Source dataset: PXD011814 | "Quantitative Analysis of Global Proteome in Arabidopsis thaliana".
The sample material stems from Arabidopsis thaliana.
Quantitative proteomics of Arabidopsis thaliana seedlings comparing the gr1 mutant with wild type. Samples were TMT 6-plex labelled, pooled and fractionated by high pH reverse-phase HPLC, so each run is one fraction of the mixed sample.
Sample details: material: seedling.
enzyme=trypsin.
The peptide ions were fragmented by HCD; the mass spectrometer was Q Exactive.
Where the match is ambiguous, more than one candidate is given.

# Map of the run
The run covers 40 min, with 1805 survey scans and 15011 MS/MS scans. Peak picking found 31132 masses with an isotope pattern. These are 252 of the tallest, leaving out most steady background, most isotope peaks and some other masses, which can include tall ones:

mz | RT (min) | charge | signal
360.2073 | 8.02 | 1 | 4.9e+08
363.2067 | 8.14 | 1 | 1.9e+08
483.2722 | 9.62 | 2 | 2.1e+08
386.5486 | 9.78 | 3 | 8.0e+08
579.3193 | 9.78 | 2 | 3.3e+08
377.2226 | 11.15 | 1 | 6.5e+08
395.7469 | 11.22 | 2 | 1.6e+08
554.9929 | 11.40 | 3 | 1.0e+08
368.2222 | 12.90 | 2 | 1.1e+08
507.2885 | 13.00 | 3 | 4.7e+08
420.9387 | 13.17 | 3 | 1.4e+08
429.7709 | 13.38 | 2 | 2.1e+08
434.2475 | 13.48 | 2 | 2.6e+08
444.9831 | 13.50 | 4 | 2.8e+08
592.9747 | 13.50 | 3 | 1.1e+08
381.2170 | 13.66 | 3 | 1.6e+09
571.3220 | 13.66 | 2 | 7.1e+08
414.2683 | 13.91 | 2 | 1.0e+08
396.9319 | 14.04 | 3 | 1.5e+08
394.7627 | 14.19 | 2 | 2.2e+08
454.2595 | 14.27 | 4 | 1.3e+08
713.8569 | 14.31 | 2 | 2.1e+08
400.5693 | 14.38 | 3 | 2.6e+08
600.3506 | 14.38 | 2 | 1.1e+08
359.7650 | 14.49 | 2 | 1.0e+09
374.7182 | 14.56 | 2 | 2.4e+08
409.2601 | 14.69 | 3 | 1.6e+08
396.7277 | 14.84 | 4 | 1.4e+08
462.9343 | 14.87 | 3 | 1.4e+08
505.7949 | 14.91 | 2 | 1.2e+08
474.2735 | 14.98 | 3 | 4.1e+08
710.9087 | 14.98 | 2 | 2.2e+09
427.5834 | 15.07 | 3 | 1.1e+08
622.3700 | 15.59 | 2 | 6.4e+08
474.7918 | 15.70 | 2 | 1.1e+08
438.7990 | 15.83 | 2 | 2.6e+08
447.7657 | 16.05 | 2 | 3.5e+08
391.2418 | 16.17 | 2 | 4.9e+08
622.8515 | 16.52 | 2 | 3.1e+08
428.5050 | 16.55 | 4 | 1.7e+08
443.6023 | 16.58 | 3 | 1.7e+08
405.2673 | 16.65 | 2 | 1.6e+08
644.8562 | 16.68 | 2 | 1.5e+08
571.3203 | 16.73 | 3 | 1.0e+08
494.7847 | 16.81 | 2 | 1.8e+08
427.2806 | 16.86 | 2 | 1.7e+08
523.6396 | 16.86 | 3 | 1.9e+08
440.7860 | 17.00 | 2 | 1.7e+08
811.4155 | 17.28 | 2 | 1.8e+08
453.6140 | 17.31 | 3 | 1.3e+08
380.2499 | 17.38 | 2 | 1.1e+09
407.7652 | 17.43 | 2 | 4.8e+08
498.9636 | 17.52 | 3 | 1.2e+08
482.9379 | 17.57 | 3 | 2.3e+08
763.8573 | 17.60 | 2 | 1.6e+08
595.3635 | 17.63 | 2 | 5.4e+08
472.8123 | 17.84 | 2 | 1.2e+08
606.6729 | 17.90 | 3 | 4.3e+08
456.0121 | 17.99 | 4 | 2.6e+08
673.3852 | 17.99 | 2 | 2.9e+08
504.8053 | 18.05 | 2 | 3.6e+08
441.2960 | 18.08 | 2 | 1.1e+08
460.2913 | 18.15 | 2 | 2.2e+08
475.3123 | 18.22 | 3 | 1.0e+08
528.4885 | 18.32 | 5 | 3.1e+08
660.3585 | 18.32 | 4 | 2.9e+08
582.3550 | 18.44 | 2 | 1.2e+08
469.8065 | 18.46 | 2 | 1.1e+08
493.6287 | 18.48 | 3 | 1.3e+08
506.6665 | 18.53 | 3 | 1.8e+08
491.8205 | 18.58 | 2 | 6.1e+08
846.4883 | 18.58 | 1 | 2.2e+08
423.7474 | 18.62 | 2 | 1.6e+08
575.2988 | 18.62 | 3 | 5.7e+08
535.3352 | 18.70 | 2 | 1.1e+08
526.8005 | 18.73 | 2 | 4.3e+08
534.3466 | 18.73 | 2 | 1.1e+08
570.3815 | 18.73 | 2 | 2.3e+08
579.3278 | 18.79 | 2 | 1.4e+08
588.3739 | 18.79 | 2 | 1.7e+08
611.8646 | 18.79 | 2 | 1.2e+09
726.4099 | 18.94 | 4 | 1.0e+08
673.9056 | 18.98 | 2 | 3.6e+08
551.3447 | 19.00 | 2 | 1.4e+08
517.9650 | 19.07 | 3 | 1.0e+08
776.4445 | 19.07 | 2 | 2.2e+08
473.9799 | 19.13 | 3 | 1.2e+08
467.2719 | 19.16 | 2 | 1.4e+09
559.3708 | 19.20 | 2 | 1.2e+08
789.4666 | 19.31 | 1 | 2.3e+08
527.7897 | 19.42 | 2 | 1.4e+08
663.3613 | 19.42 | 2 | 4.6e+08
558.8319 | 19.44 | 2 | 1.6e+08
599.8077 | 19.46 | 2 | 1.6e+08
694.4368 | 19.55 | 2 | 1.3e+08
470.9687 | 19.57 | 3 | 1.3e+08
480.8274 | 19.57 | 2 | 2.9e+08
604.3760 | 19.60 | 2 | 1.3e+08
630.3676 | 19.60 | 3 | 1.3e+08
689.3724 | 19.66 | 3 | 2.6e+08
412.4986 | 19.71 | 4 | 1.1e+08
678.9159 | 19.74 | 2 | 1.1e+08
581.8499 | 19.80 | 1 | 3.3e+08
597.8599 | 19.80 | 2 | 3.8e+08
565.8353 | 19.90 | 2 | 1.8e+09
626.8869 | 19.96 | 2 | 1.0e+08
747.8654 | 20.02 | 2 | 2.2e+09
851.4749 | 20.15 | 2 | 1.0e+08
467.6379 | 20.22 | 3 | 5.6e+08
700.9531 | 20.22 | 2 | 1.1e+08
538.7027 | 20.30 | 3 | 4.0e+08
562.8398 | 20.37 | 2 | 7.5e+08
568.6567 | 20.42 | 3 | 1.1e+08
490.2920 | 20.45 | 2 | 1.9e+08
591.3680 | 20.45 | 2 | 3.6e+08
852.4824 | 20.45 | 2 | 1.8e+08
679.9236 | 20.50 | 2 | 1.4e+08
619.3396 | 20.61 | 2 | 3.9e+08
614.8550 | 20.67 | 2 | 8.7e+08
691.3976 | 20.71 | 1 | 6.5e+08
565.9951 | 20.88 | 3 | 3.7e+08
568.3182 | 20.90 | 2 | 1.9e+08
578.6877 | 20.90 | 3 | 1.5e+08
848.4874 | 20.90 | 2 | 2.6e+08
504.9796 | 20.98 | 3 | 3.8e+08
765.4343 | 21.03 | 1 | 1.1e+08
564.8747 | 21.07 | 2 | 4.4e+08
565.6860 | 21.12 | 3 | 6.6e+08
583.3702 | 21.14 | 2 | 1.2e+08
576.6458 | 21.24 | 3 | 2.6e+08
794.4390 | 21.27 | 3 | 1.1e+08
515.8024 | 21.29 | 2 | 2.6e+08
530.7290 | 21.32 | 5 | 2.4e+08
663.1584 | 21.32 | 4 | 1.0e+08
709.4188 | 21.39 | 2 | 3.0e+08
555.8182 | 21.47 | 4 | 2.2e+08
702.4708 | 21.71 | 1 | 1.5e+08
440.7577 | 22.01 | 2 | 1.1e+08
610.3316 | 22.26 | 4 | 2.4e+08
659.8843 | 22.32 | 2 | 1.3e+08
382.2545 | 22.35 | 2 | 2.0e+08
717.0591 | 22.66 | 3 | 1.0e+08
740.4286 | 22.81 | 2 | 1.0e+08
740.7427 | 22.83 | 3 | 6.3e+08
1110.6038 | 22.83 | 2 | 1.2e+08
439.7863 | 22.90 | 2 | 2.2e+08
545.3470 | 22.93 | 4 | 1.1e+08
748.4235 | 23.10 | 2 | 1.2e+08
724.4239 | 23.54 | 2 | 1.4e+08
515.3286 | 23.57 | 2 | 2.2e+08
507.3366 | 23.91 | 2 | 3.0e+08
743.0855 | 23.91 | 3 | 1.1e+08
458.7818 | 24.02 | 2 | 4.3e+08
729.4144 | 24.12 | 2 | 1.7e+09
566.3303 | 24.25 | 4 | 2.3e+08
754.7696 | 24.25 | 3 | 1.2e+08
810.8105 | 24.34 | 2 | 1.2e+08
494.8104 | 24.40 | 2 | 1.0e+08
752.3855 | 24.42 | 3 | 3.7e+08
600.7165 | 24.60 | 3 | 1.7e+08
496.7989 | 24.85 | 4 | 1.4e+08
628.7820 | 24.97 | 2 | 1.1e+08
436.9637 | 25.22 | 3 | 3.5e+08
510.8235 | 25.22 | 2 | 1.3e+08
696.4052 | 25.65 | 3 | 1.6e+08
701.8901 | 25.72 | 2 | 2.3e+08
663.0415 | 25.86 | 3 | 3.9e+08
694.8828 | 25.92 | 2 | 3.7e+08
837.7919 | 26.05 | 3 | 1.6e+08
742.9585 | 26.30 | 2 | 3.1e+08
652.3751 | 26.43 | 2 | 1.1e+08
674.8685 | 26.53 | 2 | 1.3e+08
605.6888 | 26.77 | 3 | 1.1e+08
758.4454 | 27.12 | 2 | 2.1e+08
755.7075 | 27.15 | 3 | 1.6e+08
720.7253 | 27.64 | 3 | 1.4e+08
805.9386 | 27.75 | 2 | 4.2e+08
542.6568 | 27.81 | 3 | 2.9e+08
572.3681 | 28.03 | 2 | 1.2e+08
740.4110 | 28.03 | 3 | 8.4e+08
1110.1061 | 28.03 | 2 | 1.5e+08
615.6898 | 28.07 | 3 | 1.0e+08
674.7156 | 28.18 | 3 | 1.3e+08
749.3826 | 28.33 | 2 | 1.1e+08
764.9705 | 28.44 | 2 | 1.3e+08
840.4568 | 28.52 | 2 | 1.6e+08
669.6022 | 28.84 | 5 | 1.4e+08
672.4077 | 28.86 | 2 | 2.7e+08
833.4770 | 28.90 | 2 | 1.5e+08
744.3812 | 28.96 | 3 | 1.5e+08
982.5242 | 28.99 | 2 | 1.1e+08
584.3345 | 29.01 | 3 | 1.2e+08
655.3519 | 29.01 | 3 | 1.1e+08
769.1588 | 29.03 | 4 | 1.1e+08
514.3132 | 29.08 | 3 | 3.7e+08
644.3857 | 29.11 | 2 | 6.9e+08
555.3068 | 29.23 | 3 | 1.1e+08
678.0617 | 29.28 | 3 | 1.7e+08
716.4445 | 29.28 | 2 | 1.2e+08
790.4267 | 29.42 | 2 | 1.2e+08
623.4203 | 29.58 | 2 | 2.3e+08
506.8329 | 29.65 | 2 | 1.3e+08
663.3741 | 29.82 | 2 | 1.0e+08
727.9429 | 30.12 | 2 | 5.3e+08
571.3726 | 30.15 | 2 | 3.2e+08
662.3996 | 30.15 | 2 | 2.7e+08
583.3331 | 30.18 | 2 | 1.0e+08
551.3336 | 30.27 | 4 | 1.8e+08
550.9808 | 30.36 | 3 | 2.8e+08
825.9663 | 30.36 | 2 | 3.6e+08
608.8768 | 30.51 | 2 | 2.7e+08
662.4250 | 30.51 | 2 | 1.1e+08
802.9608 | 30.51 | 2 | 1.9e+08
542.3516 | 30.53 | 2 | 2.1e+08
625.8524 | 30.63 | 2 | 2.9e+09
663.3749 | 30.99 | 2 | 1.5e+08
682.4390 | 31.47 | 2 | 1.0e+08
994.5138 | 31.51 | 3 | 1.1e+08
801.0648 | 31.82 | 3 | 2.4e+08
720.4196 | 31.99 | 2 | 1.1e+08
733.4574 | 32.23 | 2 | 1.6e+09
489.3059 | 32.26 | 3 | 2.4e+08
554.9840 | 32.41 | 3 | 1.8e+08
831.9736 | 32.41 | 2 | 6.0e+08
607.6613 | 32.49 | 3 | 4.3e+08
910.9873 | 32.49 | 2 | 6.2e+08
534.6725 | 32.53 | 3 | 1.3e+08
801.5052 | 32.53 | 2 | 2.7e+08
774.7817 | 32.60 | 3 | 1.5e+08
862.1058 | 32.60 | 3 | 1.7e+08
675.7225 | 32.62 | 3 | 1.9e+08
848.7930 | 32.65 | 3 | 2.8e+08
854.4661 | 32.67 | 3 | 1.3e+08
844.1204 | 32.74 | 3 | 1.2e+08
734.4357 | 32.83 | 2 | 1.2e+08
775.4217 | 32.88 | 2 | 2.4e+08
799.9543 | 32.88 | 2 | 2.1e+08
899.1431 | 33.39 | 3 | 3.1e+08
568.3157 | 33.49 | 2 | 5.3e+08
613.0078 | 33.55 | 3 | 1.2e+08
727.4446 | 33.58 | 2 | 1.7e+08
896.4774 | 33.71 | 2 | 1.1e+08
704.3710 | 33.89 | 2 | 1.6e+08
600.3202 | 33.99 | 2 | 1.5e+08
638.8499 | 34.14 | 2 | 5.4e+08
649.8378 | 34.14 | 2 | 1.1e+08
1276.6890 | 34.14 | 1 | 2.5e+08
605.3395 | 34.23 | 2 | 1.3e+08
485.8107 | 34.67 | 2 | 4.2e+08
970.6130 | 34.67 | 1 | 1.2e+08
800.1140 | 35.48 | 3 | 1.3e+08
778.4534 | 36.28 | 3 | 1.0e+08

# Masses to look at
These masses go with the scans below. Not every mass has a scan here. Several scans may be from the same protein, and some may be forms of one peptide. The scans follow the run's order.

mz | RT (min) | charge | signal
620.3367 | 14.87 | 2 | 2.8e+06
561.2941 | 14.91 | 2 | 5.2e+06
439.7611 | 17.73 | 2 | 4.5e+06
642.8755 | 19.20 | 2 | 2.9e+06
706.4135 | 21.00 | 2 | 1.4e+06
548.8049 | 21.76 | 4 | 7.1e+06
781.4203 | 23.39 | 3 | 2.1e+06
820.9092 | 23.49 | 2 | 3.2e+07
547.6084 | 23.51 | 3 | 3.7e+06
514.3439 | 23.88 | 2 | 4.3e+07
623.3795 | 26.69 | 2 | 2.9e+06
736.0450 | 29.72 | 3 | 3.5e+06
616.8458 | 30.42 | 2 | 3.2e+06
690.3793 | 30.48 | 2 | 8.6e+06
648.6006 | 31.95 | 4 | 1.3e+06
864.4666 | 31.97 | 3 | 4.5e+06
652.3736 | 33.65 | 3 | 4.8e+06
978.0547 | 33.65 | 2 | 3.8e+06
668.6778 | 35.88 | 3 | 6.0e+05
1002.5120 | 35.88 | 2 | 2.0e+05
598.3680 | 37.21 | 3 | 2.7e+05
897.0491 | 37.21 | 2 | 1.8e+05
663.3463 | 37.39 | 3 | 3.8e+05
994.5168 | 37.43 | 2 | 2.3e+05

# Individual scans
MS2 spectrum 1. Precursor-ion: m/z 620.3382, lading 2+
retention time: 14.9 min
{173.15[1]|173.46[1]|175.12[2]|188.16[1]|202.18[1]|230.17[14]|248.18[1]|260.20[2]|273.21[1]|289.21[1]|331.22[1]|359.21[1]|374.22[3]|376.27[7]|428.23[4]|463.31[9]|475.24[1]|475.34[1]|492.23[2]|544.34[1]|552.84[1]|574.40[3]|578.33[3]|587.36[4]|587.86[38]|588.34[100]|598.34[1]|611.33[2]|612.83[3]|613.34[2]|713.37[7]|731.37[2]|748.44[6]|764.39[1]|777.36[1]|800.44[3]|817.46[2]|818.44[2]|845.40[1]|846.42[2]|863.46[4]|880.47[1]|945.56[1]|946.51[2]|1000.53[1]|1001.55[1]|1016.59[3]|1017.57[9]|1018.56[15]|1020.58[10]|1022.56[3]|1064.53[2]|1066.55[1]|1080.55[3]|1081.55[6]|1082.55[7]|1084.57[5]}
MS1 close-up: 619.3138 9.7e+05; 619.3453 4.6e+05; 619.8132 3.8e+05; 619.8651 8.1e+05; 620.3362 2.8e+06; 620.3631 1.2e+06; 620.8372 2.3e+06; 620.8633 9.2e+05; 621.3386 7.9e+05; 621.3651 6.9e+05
Call: [TMT6plex]-M[Oxidation]DGIDSK[TMT6plex], probability 0.90
Source protein: Glutamate--tRNA ligase, cytoplasmic (At5g26710, O82462)
Peak annotations: 376.27 y_1; 463.31 y_2; 578.33 y_3; 748.44 y_5; 863.46 y_6; 492.23 b_2; 777.36 b_5; 428.23 b_2-64; 598.34 b_4-64; 713.37 b_5-64; 611.33 precursor-18^2+; 230.17 intact tag

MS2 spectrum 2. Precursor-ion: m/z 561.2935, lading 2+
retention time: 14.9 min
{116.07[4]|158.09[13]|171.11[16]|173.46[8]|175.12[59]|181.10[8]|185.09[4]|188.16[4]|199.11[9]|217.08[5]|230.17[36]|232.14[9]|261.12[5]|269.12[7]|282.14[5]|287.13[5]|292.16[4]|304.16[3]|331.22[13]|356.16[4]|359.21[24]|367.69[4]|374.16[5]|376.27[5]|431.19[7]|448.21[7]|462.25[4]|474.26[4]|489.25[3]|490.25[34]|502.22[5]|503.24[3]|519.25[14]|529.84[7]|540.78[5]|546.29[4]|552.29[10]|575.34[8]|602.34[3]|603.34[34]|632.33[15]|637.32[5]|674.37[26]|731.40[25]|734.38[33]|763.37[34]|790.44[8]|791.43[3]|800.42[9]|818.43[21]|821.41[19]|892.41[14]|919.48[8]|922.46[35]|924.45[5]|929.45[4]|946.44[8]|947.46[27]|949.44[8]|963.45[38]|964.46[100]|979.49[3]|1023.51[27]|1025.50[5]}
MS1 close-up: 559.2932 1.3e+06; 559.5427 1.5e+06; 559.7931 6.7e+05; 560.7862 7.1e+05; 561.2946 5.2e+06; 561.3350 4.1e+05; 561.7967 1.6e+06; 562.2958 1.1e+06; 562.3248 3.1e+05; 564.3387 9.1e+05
Call: [TMT6plex]-EMIAGSER, probability 0.99
Source protein: Glutamate--tRNA ligase, cytoplasmic (At5g26710, O82462)
Peak annotations: 175.12 y_1; 304.16 y_2; 448.21 y_4; 519.25 y_5; 632.33 y_6; 763.37 y_7; 359.21 b_1; 490.25 b_2; 603.34 b_3; 674.37 b_4; 731.40 b_5; 818.43 b_6; 947.46 b_7; 158.09 y_1-17; 287.13 y_2-17; 374.16 y_3-17; 431.19 y_4-17; 502.22 y_5-17; 800.42 b_6-18; 929.45 b_7-18; 331.22 a_1; 462.25 a_2; 575.34 a_3; 790.44 a_6; 919.48 a_7; 552.29 precursor-18^2+; 217.08 internal SE; 230.17 intact tag

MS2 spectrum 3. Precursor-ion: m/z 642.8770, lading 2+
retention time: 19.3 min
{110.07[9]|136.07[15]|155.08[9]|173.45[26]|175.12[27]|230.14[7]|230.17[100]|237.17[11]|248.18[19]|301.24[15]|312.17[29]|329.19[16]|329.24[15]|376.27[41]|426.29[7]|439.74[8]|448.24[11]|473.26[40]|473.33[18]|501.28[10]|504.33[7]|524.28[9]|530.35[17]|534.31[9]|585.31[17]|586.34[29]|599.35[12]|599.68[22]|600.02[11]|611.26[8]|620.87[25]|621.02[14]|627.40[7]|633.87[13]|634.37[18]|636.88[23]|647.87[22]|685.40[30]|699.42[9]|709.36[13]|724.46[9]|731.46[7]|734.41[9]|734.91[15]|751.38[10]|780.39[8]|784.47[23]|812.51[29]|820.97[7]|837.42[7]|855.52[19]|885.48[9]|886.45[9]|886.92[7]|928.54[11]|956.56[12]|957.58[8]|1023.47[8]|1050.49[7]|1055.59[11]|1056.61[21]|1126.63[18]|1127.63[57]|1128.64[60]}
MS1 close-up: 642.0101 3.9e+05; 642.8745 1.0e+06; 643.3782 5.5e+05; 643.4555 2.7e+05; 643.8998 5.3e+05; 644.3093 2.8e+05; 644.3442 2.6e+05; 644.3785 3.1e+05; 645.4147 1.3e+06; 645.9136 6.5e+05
Call: [TMT6plex]-GADIVVATPGR, probability 0.99
Source protein: DEAD-box ATP-dependent RNA helicase 14 (RH14, Q8H136) (or a close relative)
Peak annotations: 175.12 y_1; 329.19 y_3; 501.28 y_5; 699.42 y_7; 812.51 y_8; 473.26 b_3; 586.34 b_4; 685.40 b_5; 784.47 b_6; 855.52 b_7; 956.56 b_8; 312.17 y_3-17; 633.87 precursor-18^2+; 634.37 precursor-17^2+; 230.17 intact tag

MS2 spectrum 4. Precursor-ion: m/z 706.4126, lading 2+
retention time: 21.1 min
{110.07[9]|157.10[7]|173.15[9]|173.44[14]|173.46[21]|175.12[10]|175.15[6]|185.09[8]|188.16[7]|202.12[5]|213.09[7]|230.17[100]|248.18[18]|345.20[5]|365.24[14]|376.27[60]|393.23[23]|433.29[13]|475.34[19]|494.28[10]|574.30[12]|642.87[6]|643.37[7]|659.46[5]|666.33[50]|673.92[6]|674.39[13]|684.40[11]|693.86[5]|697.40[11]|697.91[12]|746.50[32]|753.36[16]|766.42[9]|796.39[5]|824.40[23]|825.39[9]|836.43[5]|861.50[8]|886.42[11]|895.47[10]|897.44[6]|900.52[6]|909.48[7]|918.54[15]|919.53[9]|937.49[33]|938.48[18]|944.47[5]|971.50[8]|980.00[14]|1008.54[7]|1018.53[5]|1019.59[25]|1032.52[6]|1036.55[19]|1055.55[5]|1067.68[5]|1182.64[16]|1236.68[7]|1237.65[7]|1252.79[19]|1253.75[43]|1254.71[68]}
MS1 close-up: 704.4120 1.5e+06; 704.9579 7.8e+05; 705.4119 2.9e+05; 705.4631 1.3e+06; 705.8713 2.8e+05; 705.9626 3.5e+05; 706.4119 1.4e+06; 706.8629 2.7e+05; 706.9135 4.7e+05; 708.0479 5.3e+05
Call: [TMT6plex]-YTGDSALVK[TMT6plex], probability 0.99
Source protein: Protease Do-like 9 (DEGP9, Q9FL12)
Peak annotations: 376.27 y_1; 475.34 y_2; 659.46 y_4; 746.50 y_5; 918.54 y_7; 1019.59 y_8; 393.23 b_1; 494.28 b_2; 666.33 b_4; 753.36 b_5; 824.40 b_6; 937.49 b_7; 1036.55 b_8; 900.52 y_7-18; 1018.53 b_8-18; 365.24 a_1; 697.40 precursor-18^2+; 697.91 precursor-17^2+; 230.17 intact tag

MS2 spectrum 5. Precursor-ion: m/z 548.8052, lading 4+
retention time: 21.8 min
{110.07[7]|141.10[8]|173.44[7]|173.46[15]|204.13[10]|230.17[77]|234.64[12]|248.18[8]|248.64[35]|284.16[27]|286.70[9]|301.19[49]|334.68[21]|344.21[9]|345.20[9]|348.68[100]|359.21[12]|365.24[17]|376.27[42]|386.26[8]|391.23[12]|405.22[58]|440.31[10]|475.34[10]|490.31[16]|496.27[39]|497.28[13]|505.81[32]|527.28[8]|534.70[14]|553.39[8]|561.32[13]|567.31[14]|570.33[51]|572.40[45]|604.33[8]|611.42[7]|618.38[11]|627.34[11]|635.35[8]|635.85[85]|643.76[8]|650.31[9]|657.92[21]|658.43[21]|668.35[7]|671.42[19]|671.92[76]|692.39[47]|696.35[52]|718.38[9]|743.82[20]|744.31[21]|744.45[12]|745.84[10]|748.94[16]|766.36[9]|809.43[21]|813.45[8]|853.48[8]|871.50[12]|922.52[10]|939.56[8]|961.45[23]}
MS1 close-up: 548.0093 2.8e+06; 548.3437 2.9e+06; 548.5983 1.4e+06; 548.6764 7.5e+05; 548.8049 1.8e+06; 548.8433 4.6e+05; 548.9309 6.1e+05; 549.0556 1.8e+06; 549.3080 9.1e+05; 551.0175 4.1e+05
Call: none found

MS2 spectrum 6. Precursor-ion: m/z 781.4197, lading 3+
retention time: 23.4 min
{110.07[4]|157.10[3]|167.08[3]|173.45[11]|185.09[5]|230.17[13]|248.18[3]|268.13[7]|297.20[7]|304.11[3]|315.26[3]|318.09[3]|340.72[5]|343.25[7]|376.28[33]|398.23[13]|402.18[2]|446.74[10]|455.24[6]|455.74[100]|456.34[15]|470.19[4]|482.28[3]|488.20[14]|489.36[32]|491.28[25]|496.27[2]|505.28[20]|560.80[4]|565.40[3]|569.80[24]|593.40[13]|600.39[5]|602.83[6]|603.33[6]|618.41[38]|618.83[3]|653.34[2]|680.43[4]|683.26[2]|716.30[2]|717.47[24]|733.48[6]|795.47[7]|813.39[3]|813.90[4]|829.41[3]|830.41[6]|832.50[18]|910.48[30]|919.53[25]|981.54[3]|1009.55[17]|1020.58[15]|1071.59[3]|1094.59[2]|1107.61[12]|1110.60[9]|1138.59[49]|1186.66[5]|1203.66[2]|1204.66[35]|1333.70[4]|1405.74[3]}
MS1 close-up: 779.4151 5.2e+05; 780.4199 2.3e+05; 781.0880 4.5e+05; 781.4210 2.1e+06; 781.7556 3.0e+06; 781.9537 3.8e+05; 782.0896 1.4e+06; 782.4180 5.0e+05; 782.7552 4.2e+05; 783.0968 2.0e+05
Call: [TMT6plex]-ILHSDDVEPSTSDVELK[TMT6plex], probability 0.99
Source protein: Uncharacterized protein AT4g33540 (T16L1.30, O81871)
Peak annotations: 376.28 y_1; 489.36 y_2; 618.41 y_3; 717.47 y_4; 832.50 y_5; 919.53 y_6; 1020.58 y_7; 1107.61 y_8; 1204.66 y_9; 602.83 y_9^2+; 1333.70 y_10; 343.25 b_1; 456.34 b_2; 593.40 b_3; 297.20 b_3^2+; 680.43 b_4; 340.72 b_4^2+; 398.23 b_5^2+; 910.48 b_6; 455.74 b_6^2+; 1009.55 b_7; 505.28 b_7^2+; 1138.59 b_8; 569.80 b_8^2+; 813.39 b_13^2+; 600.39 y_3-18; 1186.66 y_9-18; 446.74 b_6-18^2+; 496.27 b_7-18^2+; 560.80 b_8-18^2+; 315.26 a_1; 565.40 a_3; 1110.60 a_8; 157.10 internal PS-28; 167.08 internal PS-18; 185.09 internal PS; 304.11 internal TSD; 318.09 internal SDD; 488.20 internal PSTSD; 110.07 imm(H); 230.17 intact tag; 603.33 y_9^2+ isotope; 813.90 b_13^2+ isotope

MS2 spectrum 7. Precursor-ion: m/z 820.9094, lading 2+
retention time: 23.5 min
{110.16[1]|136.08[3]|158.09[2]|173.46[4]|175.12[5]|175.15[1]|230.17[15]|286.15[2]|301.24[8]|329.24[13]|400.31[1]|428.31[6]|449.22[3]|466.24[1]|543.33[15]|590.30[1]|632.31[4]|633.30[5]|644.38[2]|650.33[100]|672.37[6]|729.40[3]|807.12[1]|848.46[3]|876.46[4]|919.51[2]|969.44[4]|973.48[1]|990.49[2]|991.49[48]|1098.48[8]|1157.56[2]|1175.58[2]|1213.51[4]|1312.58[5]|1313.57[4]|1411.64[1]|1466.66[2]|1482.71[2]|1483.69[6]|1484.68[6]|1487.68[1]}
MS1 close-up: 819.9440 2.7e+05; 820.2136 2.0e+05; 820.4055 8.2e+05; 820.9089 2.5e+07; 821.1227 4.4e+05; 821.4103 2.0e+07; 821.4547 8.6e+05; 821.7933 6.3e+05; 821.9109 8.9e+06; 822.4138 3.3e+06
Call: [TMT6plex]-VVDEGFDPSYGAR, probability 0.99
Source protein: Chaperone protein ClpC2, chloroplastic (CLPC2, Q9SXJ7)
Peak annotations: 175.12 y_1; 466.24 y_4; 650.33 y_6; 969.44 y_9; 1098.48 y_10; 1213.51 y_11; 1312.58 y_12; 329.24 b_1; 428.31 b_2; 543.33 b_3; 672.37 b_4; 729.40 b_5; 876.46 b_6; 991.49 b_7; 1175.58 b_9; 158.09 y_1-17; 286.15 y_3-17; 449.22 y_4-17; 632.31 y_6-18; 633.30 y_6-17; 973.48 b_7-18; 1157.56 b_9-18; 301.24 a_1; 400.31 a_2; 644.38 a_4; 136.08 imm(Y); 230.17 intact tag

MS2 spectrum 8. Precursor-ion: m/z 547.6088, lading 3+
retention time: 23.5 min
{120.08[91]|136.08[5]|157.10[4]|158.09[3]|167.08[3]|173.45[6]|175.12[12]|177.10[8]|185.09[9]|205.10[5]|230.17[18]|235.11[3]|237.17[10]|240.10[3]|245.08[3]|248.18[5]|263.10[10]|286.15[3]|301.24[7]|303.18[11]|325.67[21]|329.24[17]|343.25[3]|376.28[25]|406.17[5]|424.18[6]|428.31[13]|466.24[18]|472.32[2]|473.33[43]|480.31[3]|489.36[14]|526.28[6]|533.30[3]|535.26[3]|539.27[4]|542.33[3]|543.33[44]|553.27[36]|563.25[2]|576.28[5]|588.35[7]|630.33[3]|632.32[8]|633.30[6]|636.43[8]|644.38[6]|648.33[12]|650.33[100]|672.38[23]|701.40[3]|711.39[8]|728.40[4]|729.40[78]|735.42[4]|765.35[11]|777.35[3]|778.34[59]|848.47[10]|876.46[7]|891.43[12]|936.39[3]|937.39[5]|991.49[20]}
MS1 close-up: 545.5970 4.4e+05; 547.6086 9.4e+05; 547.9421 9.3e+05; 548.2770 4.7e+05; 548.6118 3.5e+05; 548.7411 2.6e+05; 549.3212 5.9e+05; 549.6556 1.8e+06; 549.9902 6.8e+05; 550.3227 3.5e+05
Same neutral mass as scan 7, in a different charge state and at about the same time. Recurring here: scan 7's b_3, b_4, b_5, b_6, b_7, y_1, y_4 and y_6.
Call: [TMT6plex]-VVDEGFDPSYGAR, probability 0.99
Source protein: Chaperone protein ClpC2, chloroplastic (CLPC2, Q9SXJ7)
Peak annotations: 175.12 y_1; 303.18 y_3; 466.24 y_4; 553.27 y_5; 650.33 y_6; 325.67 y_6^2+; 765.35 y_7; 329.24 b_1; 428.31 b_2; 543.33 b_3; 672.38 b_4; 729.40 b_5; 876.46 b_6; 991.49 b_7; 158.09 y_1-17; 286.15 y_3-17; 535.26 y_5-18; 632.32 y_6-18; 633.30 y_6-17; 711.39 b_5-18; 301.24 a_1; 644.38 a_4; 701.40 a_5; 848.47 a_6; 157.10 internal PS-28; 167.08 internal PS-18; 177.10 internal GF-28; 185.09 internal PS; 205.10 internal GF; 235.11 internal FD-28; 245.08 internal DE; 263.10 internal FD; 120.08 imm(F); 136.08 imm(Y); 230.17 intact tag

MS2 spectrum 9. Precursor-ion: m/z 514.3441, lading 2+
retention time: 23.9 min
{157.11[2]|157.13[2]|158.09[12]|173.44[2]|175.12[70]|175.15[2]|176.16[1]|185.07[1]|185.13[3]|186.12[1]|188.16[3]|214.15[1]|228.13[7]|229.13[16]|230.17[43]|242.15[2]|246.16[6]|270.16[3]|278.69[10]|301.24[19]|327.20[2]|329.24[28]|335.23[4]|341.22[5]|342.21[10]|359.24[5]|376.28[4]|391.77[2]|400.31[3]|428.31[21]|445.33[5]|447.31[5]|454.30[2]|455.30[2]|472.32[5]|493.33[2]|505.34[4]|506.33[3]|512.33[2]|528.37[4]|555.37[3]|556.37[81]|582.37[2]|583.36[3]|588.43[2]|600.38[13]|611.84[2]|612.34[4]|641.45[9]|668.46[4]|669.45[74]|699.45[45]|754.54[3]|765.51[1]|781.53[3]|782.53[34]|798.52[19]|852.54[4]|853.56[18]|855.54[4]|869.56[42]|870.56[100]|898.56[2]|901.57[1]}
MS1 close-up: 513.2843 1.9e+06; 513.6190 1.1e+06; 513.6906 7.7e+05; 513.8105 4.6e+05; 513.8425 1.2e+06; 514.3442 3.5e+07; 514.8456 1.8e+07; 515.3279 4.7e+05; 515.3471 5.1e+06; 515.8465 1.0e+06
Call: [TMT6plex]-VVQILAR, probability 0.99
Source protein: Chaperone protein ClpC2, chloroplastic (CLPC2, Q9SXJ7)
Peak annotations: 175.12 y_1; 246.16 y_2; 359.24 y_3; 472.32 y_4; 600.38 y_5; 699.45 y_6; 329.24 b_1; 428.31 b_2; 556.37 b_3; 669.45 b_4; 782.53 b_5; 853.56 b_6; 157.11 y_1-18; 158.09 y_1-17; 229.13 y_2-17; 342.21 y_3-17; 455.30 y_4-17; 583.36 y_5-17; 765.51 b_5-17; 301.24 a_1; 400.31 a_2; 528.37 a_3; 641.45 a_4; 754.54 a_5; 505.34 precursor-18^2+; 157.13 internal LA-28; 185.13 internal LA; 214.15 internal QI-28; 228.13 internal VQ; 242.15 internal QI; 341.22 internal VQI; 454.30 internal VQIL; 230.17 intact tag

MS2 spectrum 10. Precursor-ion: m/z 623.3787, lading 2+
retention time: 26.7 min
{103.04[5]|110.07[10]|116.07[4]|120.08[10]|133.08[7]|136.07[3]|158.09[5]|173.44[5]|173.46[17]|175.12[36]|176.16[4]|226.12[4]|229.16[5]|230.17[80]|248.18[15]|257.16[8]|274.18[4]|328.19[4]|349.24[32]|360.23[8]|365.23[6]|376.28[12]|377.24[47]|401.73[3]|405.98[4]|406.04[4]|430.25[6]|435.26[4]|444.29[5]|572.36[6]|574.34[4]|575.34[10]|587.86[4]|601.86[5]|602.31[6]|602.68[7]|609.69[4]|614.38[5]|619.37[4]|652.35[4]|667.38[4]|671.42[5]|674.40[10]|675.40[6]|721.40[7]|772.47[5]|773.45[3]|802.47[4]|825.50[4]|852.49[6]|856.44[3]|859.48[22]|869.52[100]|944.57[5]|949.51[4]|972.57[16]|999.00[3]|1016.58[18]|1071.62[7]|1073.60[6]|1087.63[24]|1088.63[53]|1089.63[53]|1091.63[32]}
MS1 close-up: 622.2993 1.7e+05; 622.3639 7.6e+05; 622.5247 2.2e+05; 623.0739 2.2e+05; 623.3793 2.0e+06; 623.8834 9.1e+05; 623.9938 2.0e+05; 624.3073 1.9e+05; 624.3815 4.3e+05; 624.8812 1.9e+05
Call: [TMT6plex]-FPTVQGIVR, probability 0.99
Source protein: Glutamate--tRNA ligase, cytoplasmic (At5g26710, O82462)
Peak annotations: 175.12 y_1; 274.18 y_2; 444.29 y_4; 572.36 y_5; 671.42 y_6; 772.47 y_7; 869.52 y_8; 435.26 y_8^2+; 377.24 b_1; 575.34 b_3; 674.40 b_4; 802.47 b_5; 859.48 b_6; 972.57 b_7; 158.09 y_1-17; 257.16 y_2-17; 852.49 y_8-17; 349.24 a_1; 944.57 a_7; 614.38 precursor-18^2+; 120.08 imm(F); 230.17 intact tag

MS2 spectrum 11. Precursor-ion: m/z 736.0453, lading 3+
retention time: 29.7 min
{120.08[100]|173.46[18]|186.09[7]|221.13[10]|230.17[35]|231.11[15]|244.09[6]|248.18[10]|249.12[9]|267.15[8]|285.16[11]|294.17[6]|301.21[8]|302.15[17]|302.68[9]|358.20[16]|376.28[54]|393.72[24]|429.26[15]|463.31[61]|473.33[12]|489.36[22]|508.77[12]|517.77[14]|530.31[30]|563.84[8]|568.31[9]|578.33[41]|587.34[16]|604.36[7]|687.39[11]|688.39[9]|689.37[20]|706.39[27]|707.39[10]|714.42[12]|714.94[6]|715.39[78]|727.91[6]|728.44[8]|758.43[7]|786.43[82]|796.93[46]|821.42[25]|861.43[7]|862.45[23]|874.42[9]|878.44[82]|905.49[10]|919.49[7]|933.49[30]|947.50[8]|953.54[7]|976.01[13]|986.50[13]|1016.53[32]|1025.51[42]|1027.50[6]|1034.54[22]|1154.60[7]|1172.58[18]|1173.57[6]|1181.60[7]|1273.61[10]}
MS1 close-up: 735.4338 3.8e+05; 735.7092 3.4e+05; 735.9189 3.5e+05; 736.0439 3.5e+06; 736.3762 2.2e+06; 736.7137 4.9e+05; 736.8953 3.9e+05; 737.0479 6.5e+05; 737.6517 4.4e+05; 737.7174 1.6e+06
Call: [TMT6plex]-AGATGQAFTFFGDQDSK[TMT6plex], probability 0.99
Source protein: DEAD-box ATP-dependent RNA helicase 14 (RH14, Q8H136)
Peak annotations: 376.28 y_1; 463.31 y_2; 578.33 y_3; 706.39 y_4; 821.42 y_5; 878.44 y_6; 1025.51 y_7; 1172.58 y_8; 1273.61 y_9; 301.21 b_1; 429.26 b_3; 530.31 b_4; 587.34 b_5; 715.39 b_6; 786.43 b_7; 933.49 b_8; 1034.54 b_9; 1181.60 b_10; 688.39 y_4-18; 689.37 y_4-17; 1016.53 b_9-18; 687.39 a_6; 758.43 a_7; 186.09 internal GQ; 221.13 internal FT-28; 231.11 internal FT-18; 244.09 internal DQ; 249.12 internal FT; 120.08 imm(F); 230.17 intact tag

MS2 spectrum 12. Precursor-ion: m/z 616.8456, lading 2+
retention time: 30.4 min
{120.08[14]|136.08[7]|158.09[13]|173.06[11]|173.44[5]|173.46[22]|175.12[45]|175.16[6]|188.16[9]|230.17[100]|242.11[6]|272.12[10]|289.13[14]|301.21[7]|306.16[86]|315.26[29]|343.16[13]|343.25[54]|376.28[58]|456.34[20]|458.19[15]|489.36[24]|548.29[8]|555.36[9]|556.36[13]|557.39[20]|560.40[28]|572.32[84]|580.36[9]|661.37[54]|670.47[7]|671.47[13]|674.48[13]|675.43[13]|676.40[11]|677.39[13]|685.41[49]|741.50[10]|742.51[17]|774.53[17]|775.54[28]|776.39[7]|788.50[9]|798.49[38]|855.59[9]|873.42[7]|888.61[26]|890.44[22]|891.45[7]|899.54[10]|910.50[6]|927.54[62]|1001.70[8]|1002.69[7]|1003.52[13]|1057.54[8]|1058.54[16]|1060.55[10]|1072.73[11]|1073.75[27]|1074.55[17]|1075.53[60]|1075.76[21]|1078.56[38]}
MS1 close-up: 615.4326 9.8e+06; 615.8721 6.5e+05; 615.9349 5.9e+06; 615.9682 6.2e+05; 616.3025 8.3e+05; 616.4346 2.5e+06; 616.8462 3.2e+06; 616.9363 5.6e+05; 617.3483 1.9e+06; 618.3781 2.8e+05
Call: [TMT6plex]-LNDILEMR, probability 0.99
Source protein: DEAD-box ATP-dependent RNA helicase 14 (RH14, Q8H136)
Peak annotations: 175.12 y_1; 306.16 y_2; 548.29 y_4; 661.37 y_5; 776.39 y_6; 890.44 y_7; 343.25 b_1; 572.32 b_3; 685.41 b_4; 798.49 b_5; 927.54 b_6; 158.09 y_1-17; 289.13 y_2-17; 873.42 y_7-17; 910.50 b_6-17; 315.26 a_1; 899.54 a_6; 343.16 internal NDI; 230.17 intact tag

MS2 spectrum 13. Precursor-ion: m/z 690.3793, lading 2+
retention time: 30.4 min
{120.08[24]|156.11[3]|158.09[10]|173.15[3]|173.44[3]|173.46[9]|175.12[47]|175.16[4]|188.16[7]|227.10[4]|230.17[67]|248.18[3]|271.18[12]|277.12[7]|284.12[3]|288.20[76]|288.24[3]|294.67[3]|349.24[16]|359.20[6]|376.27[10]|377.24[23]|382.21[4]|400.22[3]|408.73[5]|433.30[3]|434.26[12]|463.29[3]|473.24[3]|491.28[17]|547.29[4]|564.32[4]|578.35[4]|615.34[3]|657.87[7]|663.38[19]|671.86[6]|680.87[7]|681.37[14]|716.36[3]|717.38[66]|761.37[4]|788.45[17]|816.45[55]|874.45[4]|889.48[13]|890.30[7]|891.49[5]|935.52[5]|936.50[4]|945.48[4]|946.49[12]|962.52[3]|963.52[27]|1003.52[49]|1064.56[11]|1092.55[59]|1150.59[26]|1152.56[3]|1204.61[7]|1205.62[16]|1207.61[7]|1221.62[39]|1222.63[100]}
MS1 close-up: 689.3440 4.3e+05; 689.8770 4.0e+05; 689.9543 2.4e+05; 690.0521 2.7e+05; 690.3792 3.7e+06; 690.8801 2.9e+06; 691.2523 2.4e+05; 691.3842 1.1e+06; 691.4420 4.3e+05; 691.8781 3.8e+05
Call: [TMT6plex]-FGGPEVFELR, probability 0.99
Source protein: Zinc-binding dehydrogenase, putative (Q8LBA4)
Peak annotations: 175.12 y_1; 288.20 y_2; 564.32 y_4; 663.38 y_5; 889.48 y_7; 946.49 y_8; 1003.52 y_9; 377.24 b_1; 434.26 b_2; 491.28 b_3; 717.38 b_5; 816.45 b_6; 963.52 b_7; 1092.55 b_8; 1205.62 b_9; 158.09 y_1-17; 271.18 y_2-17; 400.22 y_3-17; 547.29 y_4-17; 349.24 a_1; 463.29 a_3; 788.45 a_6; 935.52 a_7; 1064.56 a_8; 681.37 precursor-18^2+; 227.10 internal PE; 277.12 internal FE; 284.12 internal GPE; 120.08 imm(F); 230.17 intact tag

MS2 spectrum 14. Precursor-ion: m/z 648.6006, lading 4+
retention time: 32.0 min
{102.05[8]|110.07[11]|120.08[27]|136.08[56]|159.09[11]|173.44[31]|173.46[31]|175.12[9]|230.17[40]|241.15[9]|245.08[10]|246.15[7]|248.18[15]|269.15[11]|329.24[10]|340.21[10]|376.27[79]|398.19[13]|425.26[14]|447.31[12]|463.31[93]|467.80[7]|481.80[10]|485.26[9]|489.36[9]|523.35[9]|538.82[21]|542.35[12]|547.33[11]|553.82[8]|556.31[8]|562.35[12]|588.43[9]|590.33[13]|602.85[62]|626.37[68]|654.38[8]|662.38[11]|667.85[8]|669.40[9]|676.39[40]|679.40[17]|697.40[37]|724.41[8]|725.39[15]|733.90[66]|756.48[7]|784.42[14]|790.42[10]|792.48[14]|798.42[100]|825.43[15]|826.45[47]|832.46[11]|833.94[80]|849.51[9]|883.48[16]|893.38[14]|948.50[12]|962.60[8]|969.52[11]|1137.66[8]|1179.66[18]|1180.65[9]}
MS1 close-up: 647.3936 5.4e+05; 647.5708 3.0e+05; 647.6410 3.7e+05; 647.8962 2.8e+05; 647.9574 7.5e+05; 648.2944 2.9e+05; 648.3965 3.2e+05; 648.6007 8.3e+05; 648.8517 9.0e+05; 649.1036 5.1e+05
Call: [TMT6plex]-LGAAHLGLNQFDEAVEAYSK[TMT6plex], probability 0.99
Source protein: Hsp70-Hsp90 organizing protein 2 (HOP2, Q5XEP2)
Peak annotations: 376.27 y_1; 463.31 y_2; 626.37 y_3; 697.40 y_4; 826.45 y_5; 542.35 b_4; 679.40 b_5; 340.21 b_5^2+; 792.48 b_6; 849.51 b_7; 425.26 b_7^2+; 962.60 b_8; 481.80 b_8^2+; 538.82 b_9^2+; 602.85 b_10^2+; 676.39 b_11^2+; 733.90 b_12^2+; 798.42 b_13^2+; 833.94 b_14^2+; 883.48 b_15^2+; 948.50 y_15-17^2+; 725.39 b_12-17^2+; 825.43 b_14-17^2+; 245.08 internal DE; 102.05 imm(E); 110.07 imm(H); 120.08 imm(F); 136.08 imm(Y); 230.17 intact tag

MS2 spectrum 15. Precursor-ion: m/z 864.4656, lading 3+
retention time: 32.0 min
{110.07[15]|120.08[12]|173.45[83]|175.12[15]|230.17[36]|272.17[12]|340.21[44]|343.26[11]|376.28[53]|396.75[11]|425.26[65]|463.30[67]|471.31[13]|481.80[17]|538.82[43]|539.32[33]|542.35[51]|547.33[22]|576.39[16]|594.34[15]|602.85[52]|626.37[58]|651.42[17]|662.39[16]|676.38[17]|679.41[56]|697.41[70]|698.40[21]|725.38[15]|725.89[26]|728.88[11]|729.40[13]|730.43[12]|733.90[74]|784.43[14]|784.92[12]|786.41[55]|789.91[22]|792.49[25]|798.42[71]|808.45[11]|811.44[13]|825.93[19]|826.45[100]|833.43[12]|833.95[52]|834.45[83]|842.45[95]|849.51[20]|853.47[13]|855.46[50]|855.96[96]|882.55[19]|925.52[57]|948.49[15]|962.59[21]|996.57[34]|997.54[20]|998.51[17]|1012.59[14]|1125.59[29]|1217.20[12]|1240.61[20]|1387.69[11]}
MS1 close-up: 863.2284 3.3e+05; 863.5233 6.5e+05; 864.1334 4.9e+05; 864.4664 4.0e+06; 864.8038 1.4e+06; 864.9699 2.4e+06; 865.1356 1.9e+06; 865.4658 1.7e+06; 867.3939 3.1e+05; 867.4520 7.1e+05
The same neutral mass as scan 14, in a different charge state and at about the same time. The peaks in common include scan 14's b_12^2+, b_13^2+, b_14^2+, y_1, y_2, y_3, y_4 and y_5.
Call: [TMT6plex]-LGAAHLGLNQFDEAVEAYSK[TMT6plex], probability 0.99
Source protein: Hsp70-Hsp90 organizing protein 2 (HOP2, Q5XEP2)
Peak annotations: 376.28 y_1; 463.30 y_2; 626.37 y_3; 697.41 y_4; 826.45 y_5; 925.52 y_6; 996.57 y_7; 1125.59 y_8; 1240.61 y_9; 1387.69 y_10; 343.26 b_1; 471.31 b_3; 542.35 b_4; 679.41 b_5; 340.21 b_5^2+; 792.49 b_6; 396.75 b_6^2+; 849.51 b_7; 425.26 b_7^2+; 962.59 b_8; 481.80 b_8^2+; 538.82 b_9^2+; 602.85 b_10^2+; 676.38 b_11^2+; 733.90 b_12^2+; 798.42 b_13^2+; 833.95 b_14^2+; 808.45 y_5-18; 948.49 y_15-17^2+; 594.34 b_10-17^2+; 725.38 b_12-17^2+; 789.91 b_13-17^2+; 651.42 a_5; 110.07 imm(H); 120.08 imm(F); 230.17 intact tag; 834.45 b_14^2+ isotope

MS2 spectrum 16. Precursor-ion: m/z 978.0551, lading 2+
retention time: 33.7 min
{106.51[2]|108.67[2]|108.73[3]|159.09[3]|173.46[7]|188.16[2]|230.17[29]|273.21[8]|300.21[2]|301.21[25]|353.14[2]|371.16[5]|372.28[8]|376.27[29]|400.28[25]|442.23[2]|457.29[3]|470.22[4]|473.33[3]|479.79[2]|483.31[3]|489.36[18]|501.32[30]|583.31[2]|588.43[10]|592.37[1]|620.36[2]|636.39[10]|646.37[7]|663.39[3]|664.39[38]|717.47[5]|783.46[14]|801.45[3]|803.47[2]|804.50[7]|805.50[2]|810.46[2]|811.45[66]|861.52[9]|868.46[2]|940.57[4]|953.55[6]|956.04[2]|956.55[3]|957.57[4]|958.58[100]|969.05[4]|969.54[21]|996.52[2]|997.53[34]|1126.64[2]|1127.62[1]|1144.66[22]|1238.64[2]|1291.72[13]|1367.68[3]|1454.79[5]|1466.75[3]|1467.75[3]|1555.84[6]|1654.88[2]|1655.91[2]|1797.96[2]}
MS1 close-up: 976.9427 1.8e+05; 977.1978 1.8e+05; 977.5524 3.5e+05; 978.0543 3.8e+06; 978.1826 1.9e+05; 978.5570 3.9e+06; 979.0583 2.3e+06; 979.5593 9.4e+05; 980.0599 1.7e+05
Call: [TMT6plex]-AVTYFWPGSEVLK[TMT6plex], probability 0.99
Source protein: Uncharacterized protein (AXX17_At4g34080, A0A178UYH6)
Peak annotations: 376.27 y_1; 489.36 y_2; 588.43 y_3; 717.47 y_4; 804.50 y_5; 861.52 y_6; 958.58 y_7; 479.79 y_7^2+; 1144.66 y_8; 1291.72 y_9; 1454.79 y_10; 1555.84 y_11; 301.21 b_1; 400.28 b_2; 501.32 b_3; 664.39 b_4; 811.45 b_5; 997.53 b_6; 1238.64 b_9; 1367.68 b_10; 1466.75 b_11; 940.57 y_7-18; 1126.64 y_8-18; 1127.62 y_8-17; 483.31 b_3-18; 273.21 a_1; 372.28 a_2; 473.33 a_3; 636.39 a_4; 783.46 a_5; 969.05 precursor-18^2+; 969.54 precursor-17^2+; 371.16 internal PGSE; 470.22 internal PGSEV; 583.31 internal PGSEVL; 159.09 imm(W); 230.17 intact tag; 1467.75 b_11 isotope

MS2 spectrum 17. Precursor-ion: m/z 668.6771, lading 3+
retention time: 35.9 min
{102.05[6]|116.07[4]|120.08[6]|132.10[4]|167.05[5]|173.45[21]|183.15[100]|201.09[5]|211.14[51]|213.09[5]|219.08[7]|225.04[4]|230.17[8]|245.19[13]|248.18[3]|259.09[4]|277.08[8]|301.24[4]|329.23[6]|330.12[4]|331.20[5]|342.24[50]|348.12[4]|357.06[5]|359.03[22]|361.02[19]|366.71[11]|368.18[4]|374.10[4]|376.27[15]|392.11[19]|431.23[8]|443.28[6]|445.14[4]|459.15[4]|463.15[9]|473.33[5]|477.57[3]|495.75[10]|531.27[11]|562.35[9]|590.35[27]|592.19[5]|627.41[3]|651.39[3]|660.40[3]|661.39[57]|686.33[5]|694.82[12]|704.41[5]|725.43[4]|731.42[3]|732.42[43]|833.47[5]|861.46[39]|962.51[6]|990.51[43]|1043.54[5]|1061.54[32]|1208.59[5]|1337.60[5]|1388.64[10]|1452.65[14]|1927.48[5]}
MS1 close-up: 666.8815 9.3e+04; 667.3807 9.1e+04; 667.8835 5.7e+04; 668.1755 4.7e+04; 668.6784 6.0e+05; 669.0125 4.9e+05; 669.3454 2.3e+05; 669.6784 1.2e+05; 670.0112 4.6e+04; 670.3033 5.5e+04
Call: [TMT6plex]-VGGFAAEEAM[Oxidation]EDPIPIL, probability 0.99
Source protein: Chaperone protein ClpC2, chloroplastic (CLPC2, Q9SXJ7)
Peak annotations: 132.10 y_1; 245.19 y_2; 342.24 y_3; 329.23 b_1; 443.28 b_3; 590.35 b_4; 661.39 b_5; 732.42 b_6; 861.46 b_7; 990.51 b_8; 1061.54 b_9; 1208.59 b_10; 1337.60 b_11; 1452.65 b_12; 1043.54 b_9-18; 301.24 a_1; 562.35 a_4; 833.47 a_7; 962.51 a_8; 183.15 internal PI-28; 201.09 internal AE; 211.14 internal PI; 213.09 internal DP; 219.08 internal AM[Oxidation]; 259.09 internal EE; 277.08 internal M[Oxidation]E; 348.12 internal EAM[Oxidation]; 374.10 internal M[Oxidation]ED-18; 392.11 internal M[Oxidation]ED; 463.15 internal AM[Oxidation]ED; 102.05 imm(E); 120.08 imm(F); 230.17 intact tag

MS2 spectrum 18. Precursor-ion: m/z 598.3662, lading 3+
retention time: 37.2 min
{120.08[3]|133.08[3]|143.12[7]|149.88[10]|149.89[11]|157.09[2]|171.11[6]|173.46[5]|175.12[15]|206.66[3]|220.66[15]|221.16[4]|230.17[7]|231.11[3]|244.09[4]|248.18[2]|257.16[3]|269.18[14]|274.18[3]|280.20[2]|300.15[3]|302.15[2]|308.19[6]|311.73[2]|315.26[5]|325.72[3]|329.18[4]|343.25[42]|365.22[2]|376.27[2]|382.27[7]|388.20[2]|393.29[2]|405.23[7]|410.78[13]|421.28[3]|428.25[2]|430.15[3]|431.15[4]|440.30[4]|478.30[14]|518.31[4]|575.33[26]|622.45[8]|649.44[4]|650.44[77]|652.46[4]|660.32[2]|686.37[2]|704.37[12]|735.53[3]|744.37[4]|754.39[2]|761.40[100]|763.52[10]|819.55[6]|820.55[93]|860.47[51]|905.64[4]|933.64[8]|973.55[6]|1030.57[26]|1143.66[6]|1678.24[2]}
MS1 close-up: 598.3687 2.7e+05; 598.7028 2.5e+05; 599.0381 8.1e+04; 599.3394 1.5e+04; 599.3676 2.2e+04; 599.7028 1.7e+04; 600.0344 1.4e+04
Call: [TMT6plex]-IPPIIGIVGEGLMVR, probability 0.99
Source protein: Uncharacterized protein (AXX17_At4g34080, A0A178UYH6)
Peak annotations: 175.12 y_1; 274.18 y_2; 405.23 y_3; 518.31 y_4; 575.33 y_5; 704.37 y_6; 761.40 y_7; 860.47 y_8; 973.55 y_9; 1030.57 y_10; 1143.66 y_11; 343.25 b_1; 440.30 b_2; 650.44 b_4; 763.52 b_5; 820.55 b_6; 933.64 b_7; 257.16 y_2-17; 388.20 y_3-17; 686.37 y_6-18; 744.37 y_7-17; 315.26 a_1; 622.45 a_4; 735.53 a_5; 905.64 a_7; 143.12 internal IG-28; 171.11 internal IG; 231.11 internal MV; 300.15 internal EGL; 308.19 internal PPI; 421.28 internal PPII; 478.30 internal PPIIG; 230.17 intact tag

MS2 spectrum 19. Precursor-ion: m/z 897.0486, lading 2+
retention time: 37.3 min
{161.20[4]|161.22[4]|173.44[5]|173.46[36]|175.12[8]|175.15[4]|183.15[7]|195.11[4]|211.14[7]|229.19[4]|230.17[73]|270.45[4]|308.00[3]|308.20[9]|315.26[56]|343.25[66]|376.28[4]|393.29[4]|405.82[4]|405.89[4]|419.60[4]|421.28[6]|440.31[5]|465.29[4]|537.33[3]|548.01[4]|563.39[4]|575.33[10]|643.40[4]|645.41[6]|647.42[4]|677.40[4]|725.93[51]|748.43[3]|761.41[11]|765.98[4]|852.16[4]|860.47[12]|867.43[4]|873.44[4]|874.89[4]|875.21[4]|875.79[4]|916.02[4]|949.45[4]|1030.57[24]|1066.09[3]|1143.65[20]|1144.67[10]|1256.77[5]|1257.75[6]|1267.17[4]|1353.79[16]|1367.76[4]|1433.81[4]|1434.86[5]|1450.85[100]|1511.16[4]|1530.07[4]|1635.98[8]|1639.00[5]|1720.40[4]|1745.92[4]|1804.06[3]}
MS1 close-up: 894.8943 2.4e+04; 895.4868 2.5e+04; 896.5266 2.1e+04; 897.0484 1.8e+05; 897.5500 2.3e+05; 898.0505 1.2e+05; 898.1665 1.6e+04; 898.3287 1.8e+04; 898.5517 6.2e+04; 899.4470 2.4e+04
Same neutral mass as scan 18, in a different charge state and at about the same time. Recurring here: scan 18's b_1, b_2, y_1, y_5, y_7, y_8, y_10 and y_11.
Call: [TMT6plex]-IPPIIGIVGEGLMVR, probability 0.99
Source protein: Uncharacterized protein (AXX17_At4g34080, A0A178UYH6)
Peak annotations: 175.12 y_1; 575.33 y_5; 761.41 y_7; 860.47 y_8; 1030.57 y_10; 1143.65 y_11; 1353.79 y_13; 677.40 y_13^2+; 1450.85 y_14; 725.93 y_14^2+; 343.25 b_1; 440.31 b_2; 1433.81 y_14-17; 315.26 a_1; 183.15 internal PI-28; 195.11 internal PP; 211.14 internal PI; 308.20 internal PPI; 230.17 intact tag

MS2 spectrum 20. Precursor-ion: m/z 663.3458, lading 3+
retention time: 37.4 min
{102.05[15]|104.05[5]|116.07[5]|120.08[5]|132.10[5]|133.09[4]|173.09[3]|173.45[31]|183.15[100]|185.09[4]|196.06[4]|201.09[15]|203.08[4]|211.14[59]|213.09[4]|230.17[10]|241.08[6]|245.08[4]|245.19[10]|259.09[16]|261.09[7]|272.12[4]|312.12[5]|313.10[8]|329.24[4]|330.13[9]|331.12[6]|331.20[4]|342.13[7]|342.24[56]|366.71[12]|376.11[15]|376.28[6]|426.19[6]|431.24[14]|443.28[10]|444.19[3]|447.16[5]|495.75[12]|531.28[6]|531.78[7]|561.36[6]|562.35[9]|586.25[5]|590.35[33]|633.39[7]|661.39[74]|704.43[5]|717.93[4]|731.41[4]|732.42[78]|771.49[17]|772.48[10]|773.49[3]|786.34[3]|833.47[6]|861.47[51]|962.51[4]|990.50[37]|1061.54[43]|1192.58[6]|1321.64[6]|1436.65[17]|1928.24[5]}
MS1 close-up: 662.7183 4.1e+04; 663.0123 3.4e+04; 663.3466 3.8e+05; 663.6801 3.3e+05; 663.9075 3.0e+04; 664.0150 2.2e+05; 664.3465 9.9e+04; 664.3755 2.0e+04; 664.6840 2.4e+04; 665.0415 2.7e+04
Against scan 17, this peptide measures about 15.99 Da lighter. The peaks in common include that scan's b_5, b_6, b_7, b_8, b_9, y_1, y_2 and y_3. Shifted by that mass: that scan's b_10 to 1192.58, b_11 to 1321.64, b_12 to 1436.65.
Call: [TMT6plex]-VGGFAAEEAMEDPIPIL, probability 0.99
Source protein: Chaperone protein ClpC2, chloroplastic (CLPC2, Q9SXJ7)
Peak annotations: 132.10 y_1; 245.19 y_2; 342.24 y_3; 329.24 b_1; 443.28 b_3; 590.35 b_4; 661.39 b_5; 732.42 b_6; 861.47 b_7; 990.50 b_8; 1061.54 b_9; 1192.58 b_10; 1321.64 b_11; 1436.65 b_12; 562.35 a_4; 633.39 a_5; 704.43 a_6; 833.47 a_7; 962.51 a_8; 173.09 internal AE-28; 183.15 internal PI-28; 185.09 internal DP-28; 201.09 internal AE; 203.08 internal AM; 211.14 internal PI; 213.09 internal DP; 241.08 internal EE-18; 245.08 internal ED; 259.09 internal EE; 261.09 internal ME; 272.12 internal AAE; 312.12 internal AEE-18; 330.13 internal AEE; 342.13 internal EDP; 376.11 internal MED; 447.16 internal AMED; 102.05 imm(E); 104.05 imm(M); 120.08 imm(F); 230.17 intact tag

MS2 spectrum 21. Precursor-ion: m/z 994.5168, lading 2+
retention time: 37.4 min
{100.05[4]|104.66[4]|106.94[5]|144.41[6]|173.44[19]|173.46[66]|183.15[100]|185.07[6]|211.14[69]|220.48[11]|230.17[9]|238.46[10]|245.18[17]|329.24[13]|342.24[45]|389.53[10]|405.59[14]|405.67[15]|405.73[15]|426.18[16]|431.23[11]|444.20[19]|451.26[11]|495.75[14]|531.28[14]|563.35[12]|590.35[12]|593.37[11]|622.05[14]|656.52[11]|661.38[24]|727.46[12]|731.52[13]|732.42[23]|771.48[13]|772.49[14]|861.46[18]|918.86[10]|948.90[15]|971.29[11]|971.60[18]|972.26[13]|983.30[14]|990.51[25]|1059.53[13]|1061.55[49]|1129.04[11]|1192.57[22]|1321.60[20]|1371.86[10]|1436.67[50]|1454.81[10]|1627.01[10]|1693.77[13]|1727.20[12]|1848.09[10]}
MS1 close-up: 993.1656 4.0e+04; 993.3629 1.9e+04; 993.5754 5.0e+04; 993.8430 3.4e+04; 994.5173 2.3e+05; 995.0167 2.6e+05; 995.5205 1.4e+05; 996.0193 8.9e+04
The same neutral mass as scan 20, at another charge and at about the same time. Recurring here: scan 20's b_6, b_7, b_8, b_9, b_10, b_12, y_2 and y_3.
Call: [TMT6plex]-VGGFAAEEAMEDPIPIL, probability 0.99
Source protein: Chaperone protein ClpC2, chloroplastic (CLPC2, Q9SXJ7)
Peak annotations: 245.18 y_2; 342.24 y_3; 329.24 b_1; 590.35 b_4; 661.38 b_5; 732.42 b_6; 861.46 b_7; 990.51 b_8; 1061.55 b_9; 1192.57 b_10; 1321.60 b_11; 1436.67 b_12; 230.17 intact tag

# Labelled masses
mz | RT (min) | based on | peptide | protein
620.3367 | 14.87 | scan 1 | [TMT6plex]-M[Oxidation]DGIDSK[TMT6plex] | At5g26710
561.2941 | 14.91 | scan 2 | [TMT6plex]-EMIAGSER | At5g26710
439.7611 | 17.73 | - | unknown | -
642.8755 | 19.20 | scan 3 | [TMT6plex]-GADIVVATPGR | RH14 (or a close relative)
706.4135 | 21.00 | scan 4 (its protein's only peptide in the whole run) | [TMT6plex]-YTGDSALVK[TMT6plex] | DEGP9 (rests on one peptide)
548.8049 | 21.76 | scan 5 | unknown | -
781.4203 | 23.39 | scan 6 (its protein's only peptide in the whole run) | [TMT6plex]-ILHSDDVEPSTSDVELK[TMT6plex] | T16L1.30 (rests on one peptide)
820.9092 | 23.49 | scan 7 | [TMT6plex]-VVDEGFDPSYGAR | CLPC2
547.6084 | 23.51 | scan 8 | [TMT6plex]-VVDEGFDPSYGAR | CLPC2
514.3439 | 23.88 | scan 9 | [TMT6plex]-VVQILAR | CLPC2
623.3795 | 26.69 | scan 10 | [TMT6plex]-FPTVQGIVR | At5g26710
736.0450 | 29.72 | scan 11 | [TMT6plex]-AGATGQAFTFFGDQDSK[TMT6plex] | RH14
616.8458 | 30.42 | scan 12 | [TMT6plex]-LNDILEMR | RH14
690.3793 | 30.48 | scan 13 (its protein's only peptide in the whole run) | [TMT6plex]-FGGPEVFELR | Zinc-binding dehydrogenase, putative (Q8LBA4) (rests on one peptide)
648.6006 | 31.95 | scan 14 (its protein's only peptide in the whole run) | [TMT6plex]-LGAAHLGLNQFDEAVEAYSK[TMT6plex] | HOP2 (rests on one peptide)
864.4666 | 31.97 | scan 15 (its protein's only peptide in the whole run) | [TMT6plex]-LGAAHLGLNQFDEAVEAYSK[TMT6plex] | HOP2 (rests on one peptide)
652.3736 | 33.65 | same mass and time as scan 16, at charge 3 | [TMT6plex]-AVTYFWPGSEVLK[TMT6plex] | Uncharacterized protein (A0A178UYH6)
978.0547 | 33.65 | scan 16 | [TMT6plex]-AVTYFWPGSEVLK[TMT6plex] | Uncharacterized protein (A0A178UYH6)
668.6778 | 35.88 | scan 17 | [TMT6plex]-VGGFAAEEAM[Oxidation]EDPIPIL | CLPC2
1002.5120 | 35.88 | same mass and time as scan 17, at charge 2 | [TMT6plex]-VGGFAAEEAM[Oxidation]EDPIPIL | CLPC2
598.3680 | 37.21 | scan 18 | [TMT6plex]-IPPIIGIVGEGLMVR | Uncharacterized protein (A0A178UYH6)
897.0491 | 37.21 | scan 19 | [TMT6plex]-IPPIIGIVGEGLMVR | Uncharacterized protein (A0A178UYH6)
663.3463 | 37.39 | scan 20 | [TMT6plex]-VGGFAAEEAMEDPIPIL | CLPC2
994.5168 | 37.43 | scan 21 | [TMT6plex]-VGGFAAEEAMEDPIPIL | CLPC2

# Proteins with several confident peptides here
- Scans 1, 2 and 10: 3 peptides of Glutamate--tRNA ligase, cytoplasmic (At5g26710, O82462). These scans cover residues 320-326, 341-348 and 471-479 of its 719 residues.
- Scans 3, 11 and 12: 3 peptides of DEAD-box ATP-dependent RNA helicase 14 (RH14, Q8H136). These scans cover residues 280-298 and 496-512 of its 619 residues. 1 of the peptides could also come from a close relative.
- Scans 7, 8, 9, 17, 20 and 21: 3 peptides of Chaperone protein ClpC2, chloroplastic (CLPC2, Q9SXJ7). These scans cover residues 307-313, 875-887 and 936-952 of its 952 residues.
- Scans 16, 18 and 19: 2 peptides of Uncharacterized protein (AXX17_At4g34080, A0A178UYH6). These scans cover residues 160-172 and 364-378 of its 461 residues.